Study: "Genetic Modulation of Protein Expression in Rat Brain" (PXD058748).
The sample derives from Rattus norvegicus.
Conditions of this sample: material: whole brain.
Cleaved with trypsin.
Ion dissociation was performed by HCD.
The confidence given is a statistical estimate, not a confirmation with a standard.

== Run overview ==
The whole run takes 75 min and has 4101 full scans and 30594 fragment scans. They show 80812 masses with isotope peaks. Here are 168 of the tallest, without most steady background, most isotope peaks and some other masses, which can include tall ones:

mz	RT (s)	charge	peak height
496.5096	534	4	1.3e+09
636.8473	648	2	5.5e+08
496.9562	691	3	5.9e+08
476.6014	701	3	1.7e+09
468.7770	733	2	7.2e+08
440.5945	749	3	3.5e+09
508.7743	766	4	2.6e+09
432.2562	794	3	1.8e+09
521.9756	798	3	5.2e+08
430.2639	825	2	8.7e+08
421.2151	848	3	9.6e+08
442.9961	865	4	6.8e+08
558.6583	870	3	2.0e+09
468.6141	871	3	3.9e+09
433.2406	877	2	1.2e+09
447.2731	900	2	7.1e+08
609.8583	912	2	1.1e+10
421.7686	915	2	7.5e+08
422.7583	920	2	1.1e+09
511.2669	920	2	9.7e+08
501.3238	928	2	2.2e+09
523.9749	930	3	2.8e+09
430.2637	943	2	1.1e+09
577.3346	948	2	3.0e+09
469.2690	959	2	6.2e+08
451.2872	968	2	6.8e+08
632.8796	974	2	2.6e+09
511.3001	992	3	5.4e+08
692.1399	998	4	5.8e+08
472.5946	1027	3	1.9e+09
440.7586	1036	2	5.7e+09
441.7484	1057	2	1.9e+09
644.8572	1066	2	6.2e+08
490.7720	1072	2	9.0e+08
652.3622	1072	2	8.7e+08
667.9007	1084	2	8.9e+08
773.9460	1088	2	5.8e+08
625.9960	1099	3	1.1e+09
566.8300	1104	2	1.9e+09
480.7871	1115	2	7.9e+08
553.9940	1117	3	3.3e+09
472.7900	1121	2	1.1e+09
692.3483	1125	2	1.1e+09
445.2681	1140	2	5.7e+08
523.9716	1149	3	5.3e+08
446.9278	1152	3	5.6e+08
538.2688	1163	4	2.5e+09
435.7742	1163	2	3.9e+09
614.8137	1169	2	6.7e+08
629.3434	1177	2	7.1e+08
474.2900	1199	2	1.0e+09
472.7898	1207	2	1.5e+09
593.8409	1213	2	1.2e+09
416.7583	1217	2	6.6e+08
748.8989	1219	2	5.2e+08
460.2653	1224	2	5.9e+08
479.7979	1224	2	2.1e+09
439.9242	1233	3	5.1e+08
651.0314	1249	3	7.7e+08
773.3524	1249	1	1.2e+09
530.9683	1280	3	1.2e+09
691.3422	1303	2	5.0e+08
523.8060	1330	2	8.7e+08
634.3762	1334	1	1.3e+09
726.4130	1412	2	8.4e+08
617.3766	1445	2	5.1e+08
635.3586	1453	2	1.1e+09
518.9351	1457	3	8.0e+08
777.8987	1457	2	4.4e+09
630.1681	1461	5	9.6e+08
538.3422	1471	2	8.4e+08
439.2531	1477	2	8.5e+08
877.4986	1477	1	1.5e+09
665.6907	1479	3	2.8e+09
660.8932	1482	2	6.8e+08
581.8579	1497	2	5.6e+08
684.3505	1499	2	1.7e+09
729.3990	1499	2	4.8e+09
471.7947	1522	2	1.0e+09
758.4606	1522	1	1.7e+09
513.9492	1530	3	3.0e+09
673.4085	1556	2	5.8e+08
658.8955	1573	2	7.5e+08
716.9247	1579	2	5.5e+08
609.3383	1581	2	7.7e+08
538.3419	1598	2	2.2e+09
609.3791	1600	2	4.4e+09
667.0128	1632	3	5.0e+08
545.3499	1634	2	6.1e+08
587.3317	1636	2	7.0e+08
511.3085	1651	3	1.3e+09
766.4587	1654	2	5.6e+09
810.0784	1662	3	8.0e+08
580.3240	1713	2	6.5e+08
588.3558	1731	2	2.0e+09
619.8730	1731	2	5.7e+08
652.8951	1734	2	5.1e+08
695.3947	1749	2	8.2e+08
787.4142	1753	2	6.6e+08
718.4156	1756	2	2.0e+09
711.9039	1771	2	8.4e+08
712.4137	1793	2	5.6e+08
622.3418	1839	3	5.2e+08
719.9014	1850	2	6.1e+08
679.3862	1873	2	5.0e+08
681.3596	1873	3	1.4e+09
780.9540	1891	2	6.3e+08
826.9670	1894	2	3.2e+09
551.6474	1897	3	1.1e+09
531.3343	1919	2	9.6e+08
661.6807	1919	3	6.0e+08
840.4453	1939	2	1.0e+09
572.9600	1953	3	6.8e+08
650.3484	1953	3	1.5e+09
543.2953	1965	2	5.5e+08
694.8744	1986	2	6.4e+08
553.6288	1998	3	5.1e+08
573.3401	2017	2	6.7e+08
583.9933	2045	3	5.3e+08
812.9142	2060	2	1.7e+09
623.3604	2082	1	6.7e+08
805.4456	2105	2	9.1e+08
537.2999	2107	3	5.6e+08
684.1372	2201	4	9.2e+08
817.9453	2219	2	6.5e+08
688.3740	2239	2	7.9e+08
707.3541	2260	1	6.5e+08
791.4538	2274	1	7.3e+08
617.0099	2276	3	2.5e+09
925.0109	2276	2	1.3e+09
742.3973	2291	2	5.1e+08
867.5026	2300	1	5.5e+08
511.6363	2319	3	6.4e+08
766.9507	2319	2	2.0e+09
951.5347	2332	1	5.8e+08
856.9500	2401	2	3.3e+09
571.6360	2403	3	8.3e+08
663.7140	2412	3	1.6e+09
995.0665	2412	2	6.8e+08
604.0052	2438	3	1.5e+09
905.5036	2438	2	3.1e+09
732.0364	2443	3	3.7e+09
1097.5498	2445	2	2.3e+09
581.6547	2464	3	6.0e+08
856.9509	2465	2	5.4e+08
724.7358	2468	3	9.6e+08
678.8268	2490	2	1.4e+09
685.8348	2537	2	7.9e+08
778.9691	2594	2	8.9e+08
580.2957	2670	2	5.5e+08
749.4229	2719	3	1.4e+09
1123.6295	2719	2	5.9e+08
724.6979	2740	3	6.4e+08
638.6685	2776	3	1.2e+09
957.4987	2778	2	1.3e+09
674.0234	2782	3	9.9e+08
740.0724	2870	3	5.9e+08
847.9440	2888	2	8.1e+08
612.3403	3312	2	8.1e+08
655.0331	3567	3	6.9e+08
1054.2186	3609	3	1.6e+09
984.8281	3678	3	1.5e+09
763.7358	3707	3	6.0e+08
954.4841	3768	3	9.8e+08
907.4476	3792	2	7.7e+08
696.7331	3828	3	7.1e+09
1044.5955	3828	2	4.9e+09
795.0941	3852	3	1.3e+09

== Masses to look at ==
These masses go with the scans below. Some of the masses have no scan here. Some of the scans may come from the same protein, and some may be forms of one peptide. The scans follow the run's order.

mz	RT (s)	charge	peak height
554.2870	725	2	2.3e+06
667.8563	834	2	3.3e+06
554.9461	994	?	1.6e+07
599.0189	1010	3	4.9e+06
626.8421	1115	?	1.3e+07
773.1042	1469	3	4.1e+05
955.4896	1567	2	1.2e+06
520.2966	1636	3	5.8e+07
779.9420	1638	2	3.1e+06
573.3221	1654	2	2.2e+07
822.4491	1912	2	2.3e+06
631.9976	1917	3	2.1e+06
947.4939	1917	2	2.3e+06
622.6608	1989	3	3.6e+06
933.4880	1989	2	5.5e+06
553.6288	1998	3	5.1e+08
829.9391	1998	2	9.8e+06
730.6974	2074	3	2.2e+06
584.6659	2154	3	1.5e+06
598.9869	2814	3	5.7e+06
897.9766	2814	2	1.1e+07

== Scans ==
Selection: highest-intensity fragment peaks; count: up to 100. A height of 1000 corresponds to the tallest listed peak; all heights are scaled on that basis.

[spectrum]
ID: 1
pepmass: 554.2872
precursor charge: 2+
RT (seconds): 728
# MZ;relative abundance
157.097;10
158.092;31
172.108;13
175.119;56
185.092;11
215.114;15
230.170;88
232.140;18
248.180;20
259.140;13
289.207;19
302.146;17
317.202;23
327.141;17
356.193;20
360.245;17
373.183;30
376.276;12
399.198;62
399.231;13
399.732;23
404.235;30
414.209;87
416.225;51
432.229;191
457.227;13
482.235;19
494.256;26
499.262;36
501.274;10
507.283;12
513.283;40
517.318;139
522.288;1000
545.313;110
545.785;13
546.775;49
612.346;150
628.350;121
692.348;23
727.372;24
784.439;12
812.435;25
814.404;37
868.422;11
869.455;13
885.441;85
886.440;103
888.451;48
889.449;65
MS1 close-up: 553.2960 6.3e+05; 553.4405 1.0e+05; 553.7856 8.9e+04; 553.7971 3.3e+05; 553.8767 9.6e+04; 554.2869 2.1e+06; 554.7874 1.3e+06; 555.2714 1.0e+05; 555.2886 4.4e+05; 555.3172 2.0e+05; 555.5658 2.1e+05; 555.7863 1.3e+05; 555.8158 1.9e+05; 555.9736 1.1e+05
Sequences that fit:
  [TMT6plex]-SDIM[Oxidation]PSGR (prob. 99%)
Source protein: a variant or close relative of Pumilio homolog 1 (Pum1, A6ISP6)
Matched peaks:
* 522.288 = precursor-64(2+)
* 432.229 = b2
* 612.346 = y6-64
* 517.318 = a3
* 628.350 = b4-64
* 545.313 = b3
* 230.170 = tag ion
* 399.198 = y4-17
* 175.119 = y1
* 416.225 = y4
* 499.262 = y5-64
* 158.092 = y1-17
* 404.235 = a2
* 812.435 = b6-64
* 727.372 = y7-64
* 692.348 = b4
* 317.202 = b1
* 289.207 = a1
* 232.140 = y2
* 302.146 = y3-17
* 215.114 = y2-17
* 869.455 = b7-64

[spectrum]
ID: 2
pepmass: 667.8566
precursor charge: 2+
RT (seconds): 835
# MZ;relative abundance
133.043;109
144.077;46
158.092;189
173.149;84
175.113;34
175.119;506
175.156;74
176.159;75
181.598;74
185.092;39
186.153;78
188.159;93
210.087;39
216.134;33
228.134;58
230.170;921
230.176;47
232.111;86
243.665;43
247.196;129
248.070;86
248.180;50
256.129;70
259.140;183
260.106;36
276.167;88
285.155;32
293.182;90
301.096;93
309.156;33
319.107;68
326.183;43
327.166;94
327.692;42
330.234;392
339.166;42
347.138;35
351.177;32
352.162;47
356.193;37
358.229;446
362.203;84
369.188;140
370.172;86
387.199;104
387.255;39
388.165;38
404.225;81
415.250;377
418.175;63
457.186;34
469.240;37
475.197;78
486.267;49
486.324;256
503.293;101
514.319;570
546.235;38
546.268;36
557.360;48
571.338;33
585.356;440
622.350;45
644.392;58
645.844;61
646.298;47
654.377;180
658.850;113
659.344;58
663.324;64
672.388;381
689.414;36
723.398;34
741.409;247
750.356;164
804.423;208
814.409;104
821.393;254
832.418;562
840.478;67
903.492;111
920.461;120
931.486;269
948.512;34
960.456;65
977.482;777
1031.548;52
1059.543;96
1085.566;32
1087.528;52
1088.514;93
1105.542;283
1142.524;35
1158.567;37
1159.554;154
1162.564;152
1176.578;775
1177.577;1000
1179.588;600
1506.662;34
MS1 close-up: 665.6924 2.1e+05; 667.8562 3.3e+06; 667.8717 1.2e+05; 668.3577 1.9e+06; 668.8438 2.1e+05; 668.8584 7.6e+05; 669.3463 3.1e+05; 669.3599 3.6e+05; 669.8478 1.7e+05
Sequences that fit:
  [TMT6plex]-QGVASC[Carbamidomethyl]VQTR (prob. 99%)
Source protein: [Pyruvate dehydrogenase [acetyl-transferring]]-phosphatase 2, mitochondrial (Pdp2, O88484)
Matched peaks:
* 230.170 = tag ion
* 977.482 = y9
* 514.319 = b3
* 832.418 = b6
* 175.119 = y1
* 358.229 = b1
* 585.356 = b4
* 330.234 = a1
* 672.388 = b5
* 415.250 = b2
* 931.486 = b7
* 486.324 = a3
* 821.393 = y7
* 804.423 = a6
* 158.092 = y1-17
* 259.140 = y2-17
* 654.377 = b5-18
* 750.356 = y6
* 920.461 = y8
* 658.850 = precursor-18(2+)
* 903.492 = a7
* 133.043 = imm(C(cam))
* 814.409 = b6-18
* 387.199 = y3-17
* 503.293 = y4
* 1059.543 = b8
* 301.096 = internal-ASC[Carbamidomethyl]-18
* 276.167 = y2
* 248.070 = internal-SC[Carbamidomethyl]
* 232.111 = internal-C[Carbamidomethyl]V-28
* 404.225 = y3
* 475.197 = internal-SC[Carbamidomethyl]VQ
* 319.107 = internal-ASC[Carbamidomethyl]
* 960.456 = y9-17
* 663.324 = y5
* 418.175 = internal-VASC[Carbamidomethyl]
* 659.344 = precursor-17(2+)
* 228.134 = internal-VQ
* 644.392 = a5
* 1031.548 = a8
* 486.267 = y4-17
* 557.360 = a4
* 646.298 = y5-17
* 387.255 = a2
* 388.165 = internal-C[Carbamidomethyl]VQ
* 260.106 = internal-C[Carbamidomethyl]V
* 347.138 = internal-SC[Carbamidomethyl]V

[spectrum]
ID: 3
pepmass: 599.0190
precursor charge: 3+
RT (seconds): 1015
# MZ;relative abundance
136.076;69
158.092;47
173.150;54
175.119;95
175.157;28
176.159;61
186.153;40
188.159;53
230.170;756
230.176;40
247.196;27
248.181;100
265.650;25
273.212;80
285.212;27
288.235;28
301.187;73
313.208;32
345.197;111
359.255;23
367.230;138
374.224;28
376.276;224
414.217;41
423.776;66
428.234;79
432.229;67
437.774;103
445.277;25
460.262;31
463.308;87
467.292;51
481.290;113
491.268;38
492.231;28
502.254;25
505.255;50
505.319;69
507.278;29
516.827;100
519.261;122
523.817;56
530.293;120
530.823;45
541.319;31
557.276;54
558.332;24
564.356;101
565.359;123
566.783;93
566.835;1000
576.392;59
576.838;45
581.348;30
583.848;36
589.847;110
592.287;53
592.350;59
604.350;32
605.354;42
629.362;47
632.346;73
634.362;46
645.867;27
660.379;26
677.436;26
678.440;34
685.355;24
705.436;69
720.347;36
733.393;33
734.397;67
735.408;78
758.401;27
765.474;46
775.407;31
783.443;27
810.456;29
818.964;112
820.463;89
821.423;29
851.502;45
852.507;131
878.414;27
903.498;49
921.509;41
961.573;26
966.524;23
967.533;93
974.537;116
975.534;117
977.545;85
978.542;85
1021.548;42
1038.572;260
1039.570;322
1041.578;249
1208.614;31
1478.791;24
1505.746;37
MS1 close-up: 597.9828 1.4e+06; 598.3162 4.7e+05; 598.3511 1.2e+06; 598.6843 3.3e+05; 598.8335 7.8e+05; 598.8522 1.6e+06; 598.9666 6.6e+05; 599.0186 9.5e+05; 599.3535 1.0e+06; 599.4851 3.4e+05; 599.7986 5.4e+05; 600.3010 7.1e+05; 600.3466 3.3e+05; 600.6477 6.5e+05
Sequences that fit:
  [TMT6plex]-K[TMT6plex]GTESVTEEK[TMT6plex] (prob. 90%)
Source protein: Signal transducer and activator of transcription (Stat6, A0ABK0M257)
Matched peaks:
* 230.170 = tag ion
* 376.276 = y1
* 481.290 = b5(2+)
* 437.774 = b4(2+)
* 735.408 = y4
* 505.319 = y2
* 903.498 = y6-18
* 634.362 = y3
* 530.823 = b6(2+)
* 921.509 = y6
* 1208.614 = y9
* 581.348 = b7(2+)
* 645.867 = b8(2+)
* 961.573 = b5
Another precursor seems to contribute: [TMT6plex]-HYVESASAQSGC[Carbamidomethyl]LR, 3+, precursor 598.63. Ions: y1 175.119, y4 505.255, b2 530.293, y5 592.287, b3 629.362, y6 720.347, b4 758.401, y8 878.414

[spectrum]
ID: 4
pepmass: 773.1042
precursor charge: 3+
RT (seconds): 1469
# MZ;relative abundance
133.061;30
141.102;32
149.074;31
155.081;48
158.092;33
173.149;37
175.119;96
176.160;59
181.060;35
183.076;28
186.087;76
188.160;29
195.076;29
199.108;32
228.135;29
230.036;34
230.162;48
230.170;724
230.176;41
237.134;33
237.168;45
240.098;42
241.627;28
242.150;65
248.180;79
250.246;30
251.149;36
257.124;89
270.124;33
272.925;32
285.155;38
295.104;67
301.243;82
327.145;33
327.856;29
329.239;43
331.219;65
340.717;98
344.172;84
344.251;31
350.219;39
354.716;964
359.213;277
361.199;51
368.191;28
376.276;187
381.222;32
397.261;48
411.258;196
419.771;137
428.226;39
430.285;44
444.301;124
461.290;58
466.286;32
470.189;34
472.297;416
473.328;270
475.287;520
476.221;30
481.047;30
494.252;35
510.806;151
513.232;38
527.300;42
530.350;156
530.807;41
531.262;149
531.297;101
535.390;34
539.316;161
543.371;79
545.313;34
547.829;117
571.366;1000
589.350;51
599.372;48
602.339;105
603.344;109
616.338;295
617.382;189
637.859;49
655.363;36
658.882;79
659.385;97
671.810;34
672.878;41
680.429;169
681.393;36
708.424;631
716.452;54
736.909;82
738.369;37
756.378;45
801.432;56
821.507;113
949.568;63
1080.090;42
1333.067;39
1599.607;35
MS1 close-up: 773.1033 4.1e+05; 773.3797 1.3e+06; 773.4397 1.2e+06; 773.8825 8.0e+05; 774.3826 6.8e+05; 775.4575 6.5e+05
Sequences that fit:
  [TMT6plex]-EGDK[TMT6plex]ATGNLQEVSGPK[TMT6plex] (prob. 99%)
Source protein: Oxidation resistance protein 1 (Oxr1, A0A8I6A1T7)
Matched peaks:
* 230.170 = tag ion
* 616.338 = b8(2+)
* 359.213 = b1
* 473.328 = y2
* 617.382 = y4
* 376.276 = y1
* 530.350 = y3
* 531.262 = b3
* 736.909 = b10(2+)
* 331.219 = a1
* 801.432 = b11(2+)
* 716.452 = y5
* 599.372 = y4-18
* 237.168 = y2(2+)
* 672.878 = b9(2+)
* 530.807 = b6(2+)
* 350.219 = y5-17(2+)

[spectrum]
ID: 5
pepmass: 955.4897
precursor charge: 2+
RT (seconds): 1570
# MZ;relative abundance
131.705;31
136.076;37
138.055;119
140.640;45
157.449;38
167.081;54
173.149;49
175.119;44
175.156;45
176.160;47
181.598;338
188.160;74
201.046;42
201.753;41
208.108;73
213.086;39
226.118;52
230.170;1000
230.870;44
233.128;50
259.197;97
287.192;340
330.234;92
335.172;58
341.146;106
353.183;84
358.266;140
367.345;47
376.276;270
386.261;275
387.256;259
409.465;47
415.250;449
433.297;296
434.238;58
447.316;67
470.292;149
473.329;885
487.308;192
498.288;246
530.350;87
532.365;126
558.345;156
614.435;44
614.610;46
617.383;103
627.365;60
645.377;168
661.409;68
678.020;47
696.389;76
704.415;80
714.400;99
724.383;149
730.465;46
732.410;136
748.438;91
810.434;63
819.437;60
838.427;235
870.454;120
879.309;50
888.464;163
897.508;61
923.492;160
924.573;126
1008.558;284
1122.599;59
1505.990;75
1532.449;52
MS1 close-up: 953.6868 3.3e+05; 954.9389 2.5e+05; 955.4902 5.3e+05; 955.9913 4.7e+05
Sequences that fit:
  [TMT6plex]-GQM[Oxidation]PENPYSEVGK[TMT6plex] (prob. 99%)
Source protein: SH3 and multiple ankyrin repeat domains protein 2 (Shank2, Q9QX74)
Matched peaks:
* 230.170 = tag ion
* 415.250 = b2
* 287.192 = b1
* 433.297 = y2
* 1008.558 = y7
* 376.276 = y1
* 387.256 = a2
* 498.288 = b3-64
* 838.427 = b6-64
* 923.492 = precursor-64(2+)
* 724.383 = b5-64
* 358.266 = y1-18
* 532.365 = y3
* 341.146 = internal-PEN
* 259.197 = a1
* 748.438 = y5
* 661.409 = y4
* 1122.599 = y8
* 136.076 = imm(Y)

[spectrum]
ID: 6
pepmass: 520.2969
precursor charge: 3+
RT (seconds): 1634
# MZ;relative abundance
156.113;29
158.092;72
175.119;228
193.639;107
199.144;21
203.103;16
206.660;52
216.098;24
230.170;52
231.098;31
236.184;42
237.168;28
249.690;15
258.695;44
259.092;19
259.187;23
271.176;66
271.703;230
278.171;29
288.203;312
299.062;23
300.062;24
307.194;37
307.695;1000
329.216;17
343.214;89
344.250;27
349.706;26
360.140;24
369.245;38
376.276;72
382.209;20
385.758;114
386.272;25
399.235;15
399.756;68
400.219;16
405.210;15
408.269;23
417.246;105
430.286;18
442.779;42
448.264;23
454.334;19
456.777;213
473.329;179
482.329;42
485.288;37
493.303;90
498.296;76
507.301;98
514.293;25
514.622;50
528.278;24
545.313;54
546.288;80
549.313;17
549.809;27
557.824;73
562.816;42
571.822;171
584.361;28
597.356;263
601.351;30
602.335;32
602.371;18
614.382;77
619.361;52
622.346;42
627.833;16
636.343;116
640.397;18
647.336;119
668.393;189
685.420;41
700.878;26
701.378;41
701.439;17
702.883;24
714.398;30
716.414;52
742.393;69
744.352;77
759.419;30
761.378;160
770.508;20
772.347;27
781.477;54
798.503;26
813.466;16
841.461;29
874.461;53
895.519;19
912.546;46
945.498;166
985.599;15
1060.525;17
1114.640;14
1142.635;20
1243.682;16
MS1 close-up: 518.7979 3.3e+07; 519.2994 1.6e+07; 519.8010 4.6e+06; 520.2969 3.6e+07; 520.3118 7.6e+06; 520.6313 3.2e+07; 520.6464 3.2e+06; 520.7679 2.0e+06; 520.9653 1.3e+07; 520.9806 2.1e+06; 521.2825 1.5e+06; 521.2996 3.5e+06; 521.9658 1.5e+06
Sequences that fit:
  [TMT6plex]-RIDALNTEELR (prob. 99%)
Source protein: Oxidation resistance protein 1 (Oxr1, A0A8I6A1T7)
Matched peaks:
* 307.695 = b3(2+)
* 288.203 = y2
* 597.356 = b3-17
* 175.119 = y1
* 456.777 = b6(2+)
* 668.393 = b4-17
* 571.822 = b8(2+)
* 945.498 = y8
* 761.378 = y6
* 647.336 = y5
* 636.343 = b9(2+)
* 193.639 = b1(2+)
* 417.246 = y3
* 507.301 = b7(2+)
* 343.214 = b4(2+)
* 546.288 = y4
* 614.382 = b3
* 744.352 = y6-17
* 498.296 = b7-18(2+)
* 158.092 = y1-17
* 399.756 = b5(2+)
* 271.176 = y2-17
* 781.477 = b5-17
* 874.461 = y7
* 230.170 = tag ion
* 514.622 = precursor-17(3+)
* 912.546 = b6
* 562.816 = b8-18(2+)
* 482.329 = b2-17
* 685.420 = b4
* 231.098 = internal-TE
* 798.503 = b5
* 514.293 = precursor-18(3+)
* 386.272 = b1
* 528.278 = y4-18
* 216.098 = internal-NT
* 360.140 = internal-TEE
* 448.264 = b6-17(2+)
* 770.508 = a5
* 1142.635 = b8
* 895.519 = b6-17
* 259.092 = internal-EE
* 1060.525 = y9
* 400.219 = y3-17
* 627.833 = b9-17(2+)
* 203.103 = internal-TE-28
* 399.235 = y3-18
* 1114.640 = a8

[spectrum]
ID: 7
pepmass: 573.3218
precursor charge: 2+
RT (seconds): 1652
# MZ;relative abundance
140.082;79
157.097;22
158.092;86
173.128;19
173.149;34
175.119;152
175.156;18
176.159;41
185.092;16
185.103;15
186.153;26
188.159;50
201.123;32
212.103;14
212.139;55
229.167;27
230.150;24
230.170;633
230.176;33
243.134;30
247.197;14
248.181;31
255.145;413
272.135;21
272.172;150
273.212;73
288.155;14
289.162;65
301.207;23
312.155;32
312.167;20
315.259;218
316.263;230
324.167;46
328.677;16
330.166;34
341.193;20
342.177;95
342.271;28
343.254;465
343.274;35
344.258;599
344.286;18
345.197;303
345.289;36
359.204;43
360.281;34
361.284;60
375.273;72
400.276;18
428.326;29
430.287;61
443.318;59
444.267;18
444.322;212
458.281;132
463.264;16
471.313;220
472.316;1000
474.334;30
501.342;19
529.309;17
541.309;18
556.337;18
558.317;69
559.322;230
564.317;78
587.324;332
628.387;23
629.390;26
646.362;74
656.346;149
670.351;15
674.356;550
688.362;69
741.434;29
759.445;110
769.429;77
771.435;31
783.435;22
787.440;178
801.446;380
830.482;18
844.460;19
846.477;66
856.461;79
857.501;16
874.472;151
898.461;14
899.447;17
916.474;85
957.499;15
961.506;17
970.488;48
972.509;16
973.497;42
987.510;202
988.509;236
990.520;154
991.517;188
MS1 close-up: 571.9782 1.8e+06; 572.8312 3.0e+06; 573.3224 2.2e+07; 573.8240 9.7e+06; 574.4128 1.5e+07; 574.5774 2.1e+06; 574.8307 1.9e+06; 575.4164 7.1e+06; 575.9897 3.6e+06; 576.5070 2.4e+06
Sequences that fit:
  [TMT6plex]-DLESLSPR (prob. 99%)
Source protein: Protein FAM131B (Fam131b, Q568Z1)
Matched peaks:
* 230.170 = tag ion
* 674.356 = b4
* 255.145 = y2-17
* 801.446 = y7
* 587.324 = b3
* 345.197 = b1
* 559.322 = y5
* 787.440 = b5
* 175.119 = y1
* 874.472 = b6
* 272.172 = y2
* 656.346 = b4-18
* 458.281 = b2
* 759.445 = a5
* 342.177 = y3-17
* 158.092 = y1-17
* 856.461 = b6-18
* 564.317 = precursor-18(2+)
* 769.429 = b5-18
* 646.362 = a4
* 688.362 = y6
* 846.477 = a6
* 430.287 = a2
* 359.204 = y3
* 330.166 = internal-LES
* 312.155 = internal-LES-18
* 783.435 = y7-18
* 341.193 = y3-18
* 541.309 = y5-18
* 670.351 = y6-18
* 288.155 = internal-SLS

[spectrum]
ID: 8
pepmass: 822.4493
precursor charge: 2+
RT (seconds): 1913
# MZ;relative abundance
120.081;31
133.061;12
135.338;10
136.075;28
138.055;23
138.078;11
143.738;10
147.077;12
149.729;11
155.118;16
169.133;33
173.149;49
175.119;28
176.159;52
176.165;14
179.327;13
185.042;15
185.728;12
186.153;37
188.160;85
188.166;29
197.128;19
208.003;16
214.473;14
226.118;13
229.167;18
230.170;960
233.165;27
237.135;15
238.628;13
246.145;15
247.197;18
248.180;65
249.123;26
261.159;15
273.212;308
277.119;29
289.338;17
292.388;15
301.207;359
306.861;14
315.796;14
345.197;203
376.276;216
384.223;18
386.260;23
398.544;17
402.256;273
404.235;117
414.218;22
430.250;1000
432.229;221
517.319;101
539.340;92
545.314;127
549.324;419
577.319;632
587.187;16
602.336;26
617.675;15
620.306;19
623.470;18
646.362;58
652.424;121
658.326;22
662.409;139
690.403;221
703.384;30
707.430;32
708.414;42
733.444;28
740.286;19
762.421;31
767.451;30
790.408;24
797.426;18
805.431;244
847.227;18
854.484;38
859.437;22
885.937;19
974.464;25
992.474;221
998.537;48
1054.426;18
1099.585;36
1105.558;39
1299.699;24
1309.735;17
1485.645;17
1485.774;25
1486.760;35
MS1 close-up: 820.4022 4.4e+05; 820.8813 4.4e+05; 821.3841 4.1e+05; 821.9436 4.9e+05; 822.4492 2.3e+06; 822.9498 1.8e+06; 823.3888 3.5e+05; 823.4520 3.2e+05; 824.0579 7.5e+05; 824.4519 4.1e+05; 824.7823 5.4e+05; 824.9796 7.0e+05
Sequences that fit:
  [TMT6plex]-DSLTGSSDLYK[TMT6plex] (prob. 99%)
Source protein: Pumilio homolog 1 (Pum1, A6ISP6)
Matched peaks:
* 230.170 = tag ion
* 432.229 = b2
* 992.474 = b8
* 376.276 = y1
* 345.197 = b1
* 545.314 = b3
* 652.424 = y3
* 404.235 = a2
* 517.319 = a3
* 539.340 = y2
* 646.362 = b4
* 998.537 = y7
* 1105.558 = b9
* 854.484 = y5
* 1099.585 = y8
* 762.421 = a6
* 703.384 = b5
* 767.451 = y4
* 136.075 = imm(Y)
* 974.464 = b8-18
* 1299.699 = y10
* 790.408 = b6
* 414.218 = b2-18
* 859.437 = b7-18

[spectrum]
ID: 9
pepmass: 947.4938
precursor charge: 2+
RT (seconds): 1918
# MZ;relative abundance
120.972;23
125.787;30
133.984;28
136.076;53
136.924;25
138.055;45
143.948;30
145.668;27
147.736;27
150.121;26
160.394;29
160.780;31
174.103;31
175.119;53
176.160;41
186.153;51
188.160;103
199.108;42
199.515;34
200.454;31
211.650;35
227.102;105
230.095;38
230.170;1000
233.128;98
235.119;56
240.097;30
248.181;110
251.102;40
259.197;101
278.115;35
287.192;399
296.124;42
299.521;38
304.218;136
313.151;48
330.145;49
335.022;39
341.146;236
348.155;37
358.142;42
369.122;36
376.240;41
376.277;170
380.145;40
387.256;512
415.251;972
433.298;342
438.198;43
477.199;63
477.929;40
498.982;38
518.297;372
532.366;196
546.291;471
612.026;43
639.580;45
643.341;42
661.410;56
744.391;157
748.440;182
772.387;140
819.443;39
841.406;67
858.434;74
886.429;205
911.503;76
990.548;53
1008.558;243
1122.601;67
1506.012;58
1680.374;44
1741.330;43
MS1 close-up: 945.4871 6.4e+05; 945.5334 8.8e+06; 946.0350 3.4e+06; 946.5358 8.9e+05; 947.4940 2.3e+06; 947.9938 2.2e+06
Against scan 5, the neutral mass is about 15.99 Da lighter. Recurring here: scan 5's b2, y1, y2, y3, y4, y5, y7 and y8.
Sequences that fit:
  [TMT6plex]-GQMPENPYSEVGK[TMT6plex] (prob. 99%)
Source protein: SH3 and multiple ankyrin repeat domains protein 2 (Shank2, Q9QX74)
Matched peaks:
* 230.170 = tag ion
* 415.251 = b2
* 387.256 = a2
* 546.291 = b3
* 287.192 = b1
* 518.297 = a3
* 433.298 = y2
* 1008.558 = y7
* 341.146 = internal-PEN
* 886.429 = b6
* 532.366 = y3
* 748.440 = y5
* 376.277 = y1
* 744.391 = a5
* 772.387 = b5
* 227.102 = internal-PE
* 259.197 = a1
* 911.503 = y6
* 858.434 = a6
* 1122.601 = y8
* 477.199 = internal-PYSE
* 661.410 = y4
* 990.548 = y7-18
* 136.076 = imm(Y)
* 330.145 = internal-PYS-18
* 438.198 = internal-PENP
* 643.341 = b4
* 358.142 = internal-MPE
* 199.108 = internal-PE-28
* 380.145 = internal-YSE
* 251.102 = internal-YS
* 348.155 = internal-PYS

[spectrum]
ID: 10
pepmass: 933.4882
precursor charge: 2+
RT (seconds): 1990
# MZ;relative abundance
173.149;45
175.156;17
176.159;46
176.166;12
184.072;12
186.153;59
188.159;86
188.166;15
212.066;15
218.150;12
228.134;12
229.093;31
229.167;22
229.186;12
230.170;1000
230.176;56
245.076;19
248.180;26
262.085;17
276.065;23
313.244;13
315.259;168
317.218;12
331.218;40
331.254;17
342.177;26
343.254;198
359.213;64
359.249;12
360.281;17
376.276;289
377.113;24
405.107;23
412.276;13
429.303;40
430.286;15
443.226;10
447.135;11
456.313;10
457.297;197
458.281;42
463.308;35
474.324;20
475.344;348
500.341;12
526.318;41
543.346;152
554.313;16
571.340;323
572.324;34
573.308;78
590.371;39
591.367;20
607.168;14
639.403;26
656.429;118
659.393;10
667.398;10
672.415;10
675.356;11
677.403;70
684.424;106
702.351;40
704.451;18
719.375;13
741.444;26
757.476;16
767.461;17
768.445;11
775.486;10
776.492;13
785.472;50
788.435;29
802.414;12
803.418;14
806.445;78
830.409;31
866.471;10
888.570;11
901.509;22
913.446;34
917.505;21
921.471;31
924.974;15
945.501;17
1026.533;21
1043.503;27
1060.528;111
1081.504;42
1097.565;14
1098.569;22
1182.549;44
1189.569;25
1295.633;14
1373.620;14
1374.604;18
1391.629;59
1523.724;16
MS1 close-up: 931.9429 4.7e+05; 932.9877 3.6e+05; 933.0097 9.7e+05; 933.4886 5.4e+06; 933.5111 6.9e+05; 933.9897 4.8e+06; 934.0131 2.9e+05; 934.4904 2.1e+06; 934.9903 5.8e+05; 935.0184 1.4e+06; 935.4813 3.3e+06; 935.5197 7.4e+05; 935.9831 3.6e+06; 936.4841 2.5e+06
Sequences that fit:
  [TMT6plex]-LNNLTC[Carbamidomethyl]DESDVK[TMT6plex] (prob. 99%)
Source protein: Elongator complex protein 4 (Elp4, F1M086)
Matched peaks:
* 230.170 = tag ion
* 475.344 = y2
* 571.340 = b3
* 376.276 = y1
* 343.254 = b1
* 457.297 = b2
* 315.259 = a1
* 543.346 = a3
* 656.429 = a4
* 1060.528 = b7
* 684.424 = b4
* 806.445 = y5
* 677.403 = y4
* 1391.629 = b10
* 785.472 = b5
* 1182.549 = y8
* 1081.504 = y7
* 429.303 = a2
* 590.371 = y3
* 921.471 = y6
* 229.093 = internal-NN
* 788.435 = y5-18
* 1043.503 = b7-17
* 342.177 = internal-NNL
* 1189.569 = b8
* 377.113 = internal-TC[Carbamidomethyl]D
* 405.107 = internal-C[Carbamidomethyl]DE
* 276.065 = internal-C[Carbamidomethyl]D
* 917.505 = a6
* 245.076 = internal-DE
* 1374.604 = b10-17
* 767.461 = b5-18
* 945.501 = b6
* 262.085 = internal-TC[Carbamidomethyl]
* 757.476 = a5
* 554.313 = b3-17
* 1523.724 = y11
* 924.974 = precursor-17(2+)
* 1373.620 = b10-18
* 1295.633 = y9
* 228.134 = internal-NL
* 359.249 = y1-17
* 768.445 = b5-17
* 447.135 = internal-DESD
* 667.398 = b4-17
* 443.226 = internal-NNLT
* 659.393 = y4-18
Another precursor seems to contribute: [TMT6plex]-EVDEQM[Oxidation]LAIQSK[TMT6plex], 2+, precursor 933.01. Ions: b2 458.281, y2 463.308, b3 573.308, y3 591.367, b4 702.351, y4 704.451, y5 775.486, b5 830.409, y6 888.570

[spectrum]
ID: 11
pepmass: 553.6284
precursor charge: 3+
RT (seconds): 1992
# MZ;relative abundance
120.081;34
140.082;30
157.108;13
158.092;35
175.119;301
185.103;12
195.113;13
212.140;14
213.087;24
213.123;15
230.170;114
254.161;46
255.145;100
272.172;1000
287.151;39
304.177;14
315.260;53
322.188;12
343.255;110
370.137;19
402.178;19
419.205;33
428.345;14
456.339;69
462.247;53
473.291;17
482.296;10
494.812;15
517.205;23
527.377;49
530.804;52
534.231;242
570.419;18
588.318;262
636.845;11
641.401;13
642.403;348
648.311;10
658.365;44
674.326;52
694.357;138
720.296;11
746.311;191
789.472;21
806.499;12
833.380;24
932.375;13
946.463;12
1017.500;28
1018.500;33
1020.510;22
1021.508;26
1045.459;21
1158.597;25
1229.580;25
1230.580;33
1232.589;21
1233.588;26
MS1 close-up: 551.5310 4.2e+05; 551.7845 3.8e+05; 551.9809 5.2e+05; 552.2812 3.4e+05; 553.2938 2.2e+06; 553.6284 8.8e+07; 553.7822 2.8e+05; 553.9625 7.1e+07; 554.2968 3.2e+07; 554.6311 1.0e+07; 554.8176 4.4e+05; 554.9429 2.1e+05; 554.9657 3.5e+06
Sequences that fit:
  [TMT6plex]-LIADFRDDPDPR (prob. 99%)
Source protein: Aspartate aminotransferase, cytoplasmic (Got1, P13221)
Matched peaks:
* 272.172 = y2
* 642.403 = b4
* 175.119 = y1
* 588.318 = b8(2+)
* 534.231 = internal-DFRD
* 694.357 = b10(2+)
* 230.170 = tag ion
* 343.255 = b1
* 255.145 = y2-17
* 456.339 = b2
* 315.260 = a1
* 530.804 = b7(2+)
* 527.377 = b3
* 254.161 = y2-18
* 158.092 = y1-17
* 120.081 = imm(F)
* 419.205 = internal-DFR
* 1158.597 = b8-17
* 213.087 = internal-DP
* 789.472 = b5
* 473.291 = b6(2+)
* 428.345 = a2
* 304.177 = internal-FR
* 157.108 = y1-18
* 636.845 = b9(2+)

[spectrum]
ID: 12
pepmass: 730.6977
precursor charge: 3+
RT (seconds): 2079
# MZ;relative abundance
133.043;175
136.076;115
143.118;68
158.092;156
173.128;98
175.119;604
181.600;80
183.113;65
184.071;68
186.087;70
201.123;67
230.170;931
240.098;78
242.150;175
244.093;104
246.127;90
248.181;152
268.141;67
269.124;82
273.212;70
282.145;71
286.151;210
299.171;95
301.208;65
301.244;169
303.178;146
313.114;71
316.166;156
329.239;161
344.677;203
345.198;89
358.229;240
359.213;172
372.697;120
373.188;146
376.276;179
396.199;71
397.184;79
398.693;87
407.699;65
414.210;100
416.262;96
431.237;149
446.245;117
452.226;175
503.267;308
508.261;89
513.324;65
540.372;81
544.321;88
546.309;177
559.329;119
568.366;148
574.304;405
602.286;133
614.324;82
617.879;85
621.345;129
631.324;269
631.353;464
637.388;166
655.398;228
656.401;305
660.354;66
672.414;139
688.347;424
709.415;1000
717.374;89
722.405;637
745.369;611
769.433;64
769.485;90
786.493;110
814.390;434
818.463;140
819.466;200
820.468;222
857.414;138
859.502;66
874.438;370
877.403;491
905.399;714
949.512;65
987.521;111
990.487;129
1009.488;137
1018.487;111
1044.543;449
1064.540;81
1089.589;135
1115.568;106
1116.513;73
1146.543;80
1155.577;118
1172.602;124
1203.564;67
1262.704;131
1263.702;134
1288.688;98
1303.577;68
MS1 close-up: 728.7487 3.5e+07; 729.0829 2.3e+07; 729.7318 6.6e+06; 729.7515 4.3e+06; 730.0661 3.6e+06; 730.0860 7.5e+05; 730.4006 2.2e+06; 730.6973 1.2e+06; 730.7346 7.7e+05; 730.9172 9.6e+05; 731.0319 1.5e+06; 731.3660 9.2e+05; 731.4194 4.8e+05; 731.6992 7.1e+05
Sequences that fit:
  [TMT6plex]-ESGAGGGC[Carbamidomethyl]LQGLQDSLQQR (prob. 99%)
Source protein: Excitatory amino acid transporter 4 (Slc1a6, O35921)
Matched peaks:
* 230.170 = tag ion
* 905.399 = b8
* 745.369 = b7
* 175.119 = y1
* 877.403 = a8
* 631.353 = y5
* 1044.543 = y9
* 688.347 = b6
* 574.304 = b4
* 874.438 = y7
* 503.267 = b3
* 631.324 = b5
* 286.151 = y2-17
* 546.309 = a4
* 133.043 = imm(C(cam))
* 359.213 = b1
* 158.092 = y1-17
* 431.237 = y3
* 303.178 = y2
* 857.414 = y7-17
* 990.487 = a9
* 1172.602 = y10
* 1155.577 = y10-17
* 446.245 = b2
* 987.521 = y8
* 1018.487 = b9
* 414.210 = y3-17
* 299.171 = internal-LQG
* 717.374 = a7
* 544.321 = y4
* 614.324 = y5-17
* 1146.543 = b10
* 186.087 = internal-GAG
* 1203.564 = b11
* 660.354 = a6

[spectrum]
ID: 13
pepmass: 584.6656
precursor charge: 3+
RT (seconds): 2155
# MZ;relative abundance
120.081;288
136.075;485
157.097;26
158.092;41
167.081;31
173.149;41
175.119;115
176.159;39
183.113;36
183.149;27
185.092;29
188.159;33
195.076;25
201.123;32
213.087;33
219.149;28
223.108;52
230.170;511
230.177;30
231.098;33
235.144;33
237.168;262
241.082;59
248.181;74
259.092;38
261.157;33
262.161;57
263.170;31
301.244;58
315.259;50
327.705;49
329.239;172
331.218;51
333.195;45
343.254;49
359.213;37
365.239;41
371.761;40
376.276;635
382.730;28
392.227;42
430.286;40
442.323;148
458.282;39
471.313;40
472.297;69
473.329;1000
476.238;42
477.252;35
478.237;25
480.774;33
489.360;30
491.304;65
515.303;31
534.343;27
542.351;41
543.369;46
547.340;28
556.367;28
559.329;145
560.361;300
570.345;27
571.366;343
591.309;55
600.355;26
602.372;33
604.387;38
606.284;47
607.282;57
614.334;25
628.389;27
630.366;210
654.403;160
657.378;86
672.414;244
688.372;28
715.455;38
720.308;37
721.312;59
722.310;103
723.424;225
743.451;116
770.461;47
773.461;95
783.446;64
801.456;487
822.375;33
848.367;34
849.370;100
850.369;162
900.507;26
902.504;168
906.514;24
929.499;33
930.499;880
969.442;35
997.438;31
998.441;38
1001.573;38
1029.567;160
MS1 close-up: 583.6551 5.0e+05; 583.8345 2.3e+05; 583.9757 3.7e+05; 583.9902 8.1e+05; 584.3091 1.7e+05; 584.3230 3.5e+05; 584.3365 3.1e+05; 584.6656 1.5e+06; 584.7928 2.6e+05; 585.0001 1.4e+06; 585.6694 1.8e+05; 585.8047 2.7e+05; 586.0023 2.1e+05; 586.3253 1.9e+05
Sequences that fit:
  [TMT6plex]-VLETEEVYSPK[TMT6plex] (prob. 99%)
Source protein: G protein-coupled receptor kinase 5 (Grk5, Q62833)
Matched peaks:
* 473.329 = y2
* 930.499 = b6
* 376.276 = y1
* 230.170 = tag ion
* 801.456 = b5
* 136.075 = imm(Y)
* 571.366 = b3
* 560.361 = y3
* 237.168 = y2(2+)
* 672.414 = b4
* 723.424 = y4
* 329.239 = b1
* 902.504 = a6
* 1029.567 = b7
* 654.403 = b4-18
* 442.323 = b2
* 773.461 = a5
* 783.446 = b5-18
* 241.082 = internal-EE-18
* 301.244 = a1
* 543.369 = a3
* 542.351 = y3-18
* 1001.573 = a7
* 259.092 = internal-EE
* 213.087 = internal-ET-18
* 231.098 = internal-ET
* 167.081 = internal-SP-18
* 185.092 = internal-SP
* 157.097 = internal-SP-28

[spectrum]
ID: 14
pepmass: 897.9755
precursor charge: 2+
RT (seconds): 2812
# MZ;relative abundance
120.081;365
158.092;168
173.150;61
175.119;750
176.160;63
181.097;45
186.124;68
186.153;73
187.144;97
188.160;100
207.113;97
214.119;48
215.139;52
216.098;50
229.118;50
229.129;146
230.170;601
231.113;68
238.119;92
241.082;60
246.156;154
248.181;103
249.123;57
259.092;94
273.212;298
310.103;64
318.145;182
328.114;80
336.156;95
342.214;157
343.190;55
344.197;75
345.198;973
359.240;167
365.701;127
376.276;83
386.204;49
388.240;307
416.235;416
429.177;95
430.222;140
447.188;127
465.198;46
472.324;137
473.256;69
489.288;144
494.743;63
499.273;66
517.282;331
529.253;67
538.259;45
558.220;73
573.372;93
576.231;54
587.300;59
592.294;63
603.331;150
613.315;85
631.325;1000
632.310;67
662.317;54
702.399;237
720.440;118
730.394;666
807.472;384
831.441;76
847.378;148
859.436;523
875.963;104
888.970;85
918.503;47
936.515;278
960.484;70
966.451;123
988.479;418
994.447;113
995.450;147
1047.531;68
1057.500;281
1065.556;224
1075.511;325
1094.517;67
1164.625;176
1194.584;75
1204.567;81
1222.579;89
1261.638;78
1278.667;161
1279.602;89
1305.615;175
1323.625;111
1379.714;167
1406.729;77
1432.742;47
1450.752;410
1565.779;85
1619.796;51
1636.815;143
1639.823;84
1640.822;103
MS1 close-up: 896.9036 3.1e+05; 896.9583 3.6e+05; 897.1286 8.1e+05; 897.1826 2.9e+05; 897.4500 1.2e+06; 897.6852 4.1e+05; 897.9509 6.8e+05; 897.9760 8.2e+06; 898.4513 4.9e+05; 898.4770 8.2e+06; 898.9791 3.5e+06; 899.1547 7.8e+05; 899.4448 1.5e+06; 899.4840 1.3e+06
Sequences that fit:
  [TMT6plex]-DATNVEESFTILAR (prob. 99%)
Source protein: small monomeric GTPase (Rab39a, D3ZZP2)
Matched peaks:
* 631.325 = b4
* 345.198 = b1
* 175.119 = y1
* 730.394 = b5
* 230.170 = tag ion
* 859.436 = b6
* 988.479 = b7
* 416.235 = b2
* 1450.752 = y13
* 807.472 = y7
* 120.081 = imm(F)
* 517.282 = b3
* 1075.511 = b8
* 388.240 = a2
* 1057.500 = b8-18
* 936.515 = y8
* 702.399 = a5
* 1065.556 = y9
* 318.145 = internal-SFT-18
* 1164.625 = y10
* 1305.615 = b10-18
* 158.092 = y1-17
* 1379.714 = y12
* 359.240 = y3
* 1278.667 = y11
* 342.214 = y3-17
* 246.156 = y2
* 603.331 = a4
* 229.129 = y2-17
* 489.288 = a3
* 472.324 = y4
* 720.440 = y6
* 1323.625 = b10
* 187.144 = internal-TI-28
* 336.156 = internal-SFT
* 259.092 = internal-EE
* 573.372 = y5
* 1222.579 = b9
* 613.315 = b4-18
* 888.970 = precursor-18(2+)
* 1204.567 = b9-18
* 1261.638 = y11-17
* 831.441 = a6
* 1194.584 = a9
* 960.484 = a7
* 186.124 = internal-NV-28
* 231.113 = internal-FT-18
* 499.273 = b3-18
* 241.082 = internal-EE-18
* 249.123 = internal-FT
* 215.139 = internal-TI
* 229.118 = internal-VE
* 216.098 = internal-TN
* 386.204 = internal-ATNV
* 214.119 = internal-NV
* 918.503 = y8-18
* 1432.742 = y13-18
* 465.198 = internal-ESFT

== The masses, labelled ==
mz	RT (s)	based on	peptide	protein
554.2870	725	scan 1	[TMT6plex]-SDIM[Oxidation]PSGR	a variant or close relative of Pum1
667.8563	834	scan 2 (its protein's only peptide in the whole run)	[TMT6plex]-QGVASC[Carbamidomethyl]VQTR	Pdp2 (rests on one peptide)
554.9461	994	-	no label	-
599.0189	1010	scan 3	[TMT6plex]-K[TMT6plex]GTESVTEEK[TMT6plex]	Stat6
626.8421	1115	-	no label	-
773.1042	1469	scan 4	[TMT6plex]-EGDK[TMT6plex]ATGNLQEVSGPK[TMT6plex]	Oxr1
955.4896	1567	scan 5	[TMT6plex]-GQM[Oxidation]PENPYSEVGK[TMT6plex]	Shank2
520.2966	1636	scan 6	[TMT6plex]-RIDALNTEELR	Oxr1
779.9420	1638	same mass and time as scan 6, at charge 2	[TMT6plex]-RIDALNTEELR	Oxr1
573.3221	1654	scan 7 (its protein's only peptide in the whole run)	[TMT6plex]-DLESLSPR	Fam131b (rests on one peptide)
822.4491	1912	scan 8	[TMT6plex]-DSLTGSSDLYK[TMT6plex]	Pum1
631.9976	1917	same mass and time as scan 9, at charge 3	[TMT6plex]-GQMPENPYSEVGK[TMT6plex]	Shank2
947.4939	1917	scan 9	[TMT6plex]-GQMPENPYSEVGK[TMT6plex]	Shank2
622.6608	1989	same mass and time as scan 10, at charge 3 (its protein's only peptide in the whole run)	[TMT6plex]-LNNLTC[Carbamidomethyl]DESDVK[TMT6plex]	Elp4 (rests on one peptide)
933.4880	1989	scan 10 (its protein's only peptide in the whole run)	[TMT6plex]-LNNLTC[Carbamidomethyl]DESDVK[TMT6plex]	Elp4 (rests on one peptide)
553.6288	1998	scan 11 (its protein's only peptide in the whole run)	[TMT6plex]-LIADFRDDPDPR	Got1 (rests on one peptide)
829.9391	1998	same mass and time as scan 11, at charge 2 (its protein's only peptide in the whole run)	[TMT6plex]-LIADFRDDPDPR	Got1 (rests on one peptide)
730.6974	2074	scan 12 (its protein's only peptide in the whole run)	[TMT6plex]-ESGAGGGC[Carbamidomethyl]LQGLQDSLQQR	Slc1a6 (rests on one peptide)
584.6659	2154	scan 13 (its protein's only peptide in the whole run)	[TMT6plex]-VLETEEVYSPK[TMT6plex]	Grk5 (rests on one peptide)
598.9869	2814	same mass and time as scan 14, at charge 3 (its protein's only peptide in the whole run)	[TMT6plex]-DATNVEESFTILAR	Rab39a (rests on one peptide)
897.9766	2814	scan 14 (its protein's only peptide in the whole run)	[TMT6plex]-DATNVEESFTILAR	Rab39a (rests on one peptide)

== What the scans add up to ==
- Scans 1 and 8: 2 peptides of Pumilio homolog 1 (Pum1, A6ISP6) or of its close relatives.
- Scans 4 and 6: 2 peptides of Oxidation resistance protein 1 (Oxr1, A0A8I6A1T7). These scans cover residues 439-454 and 678-688 of its 889 residues.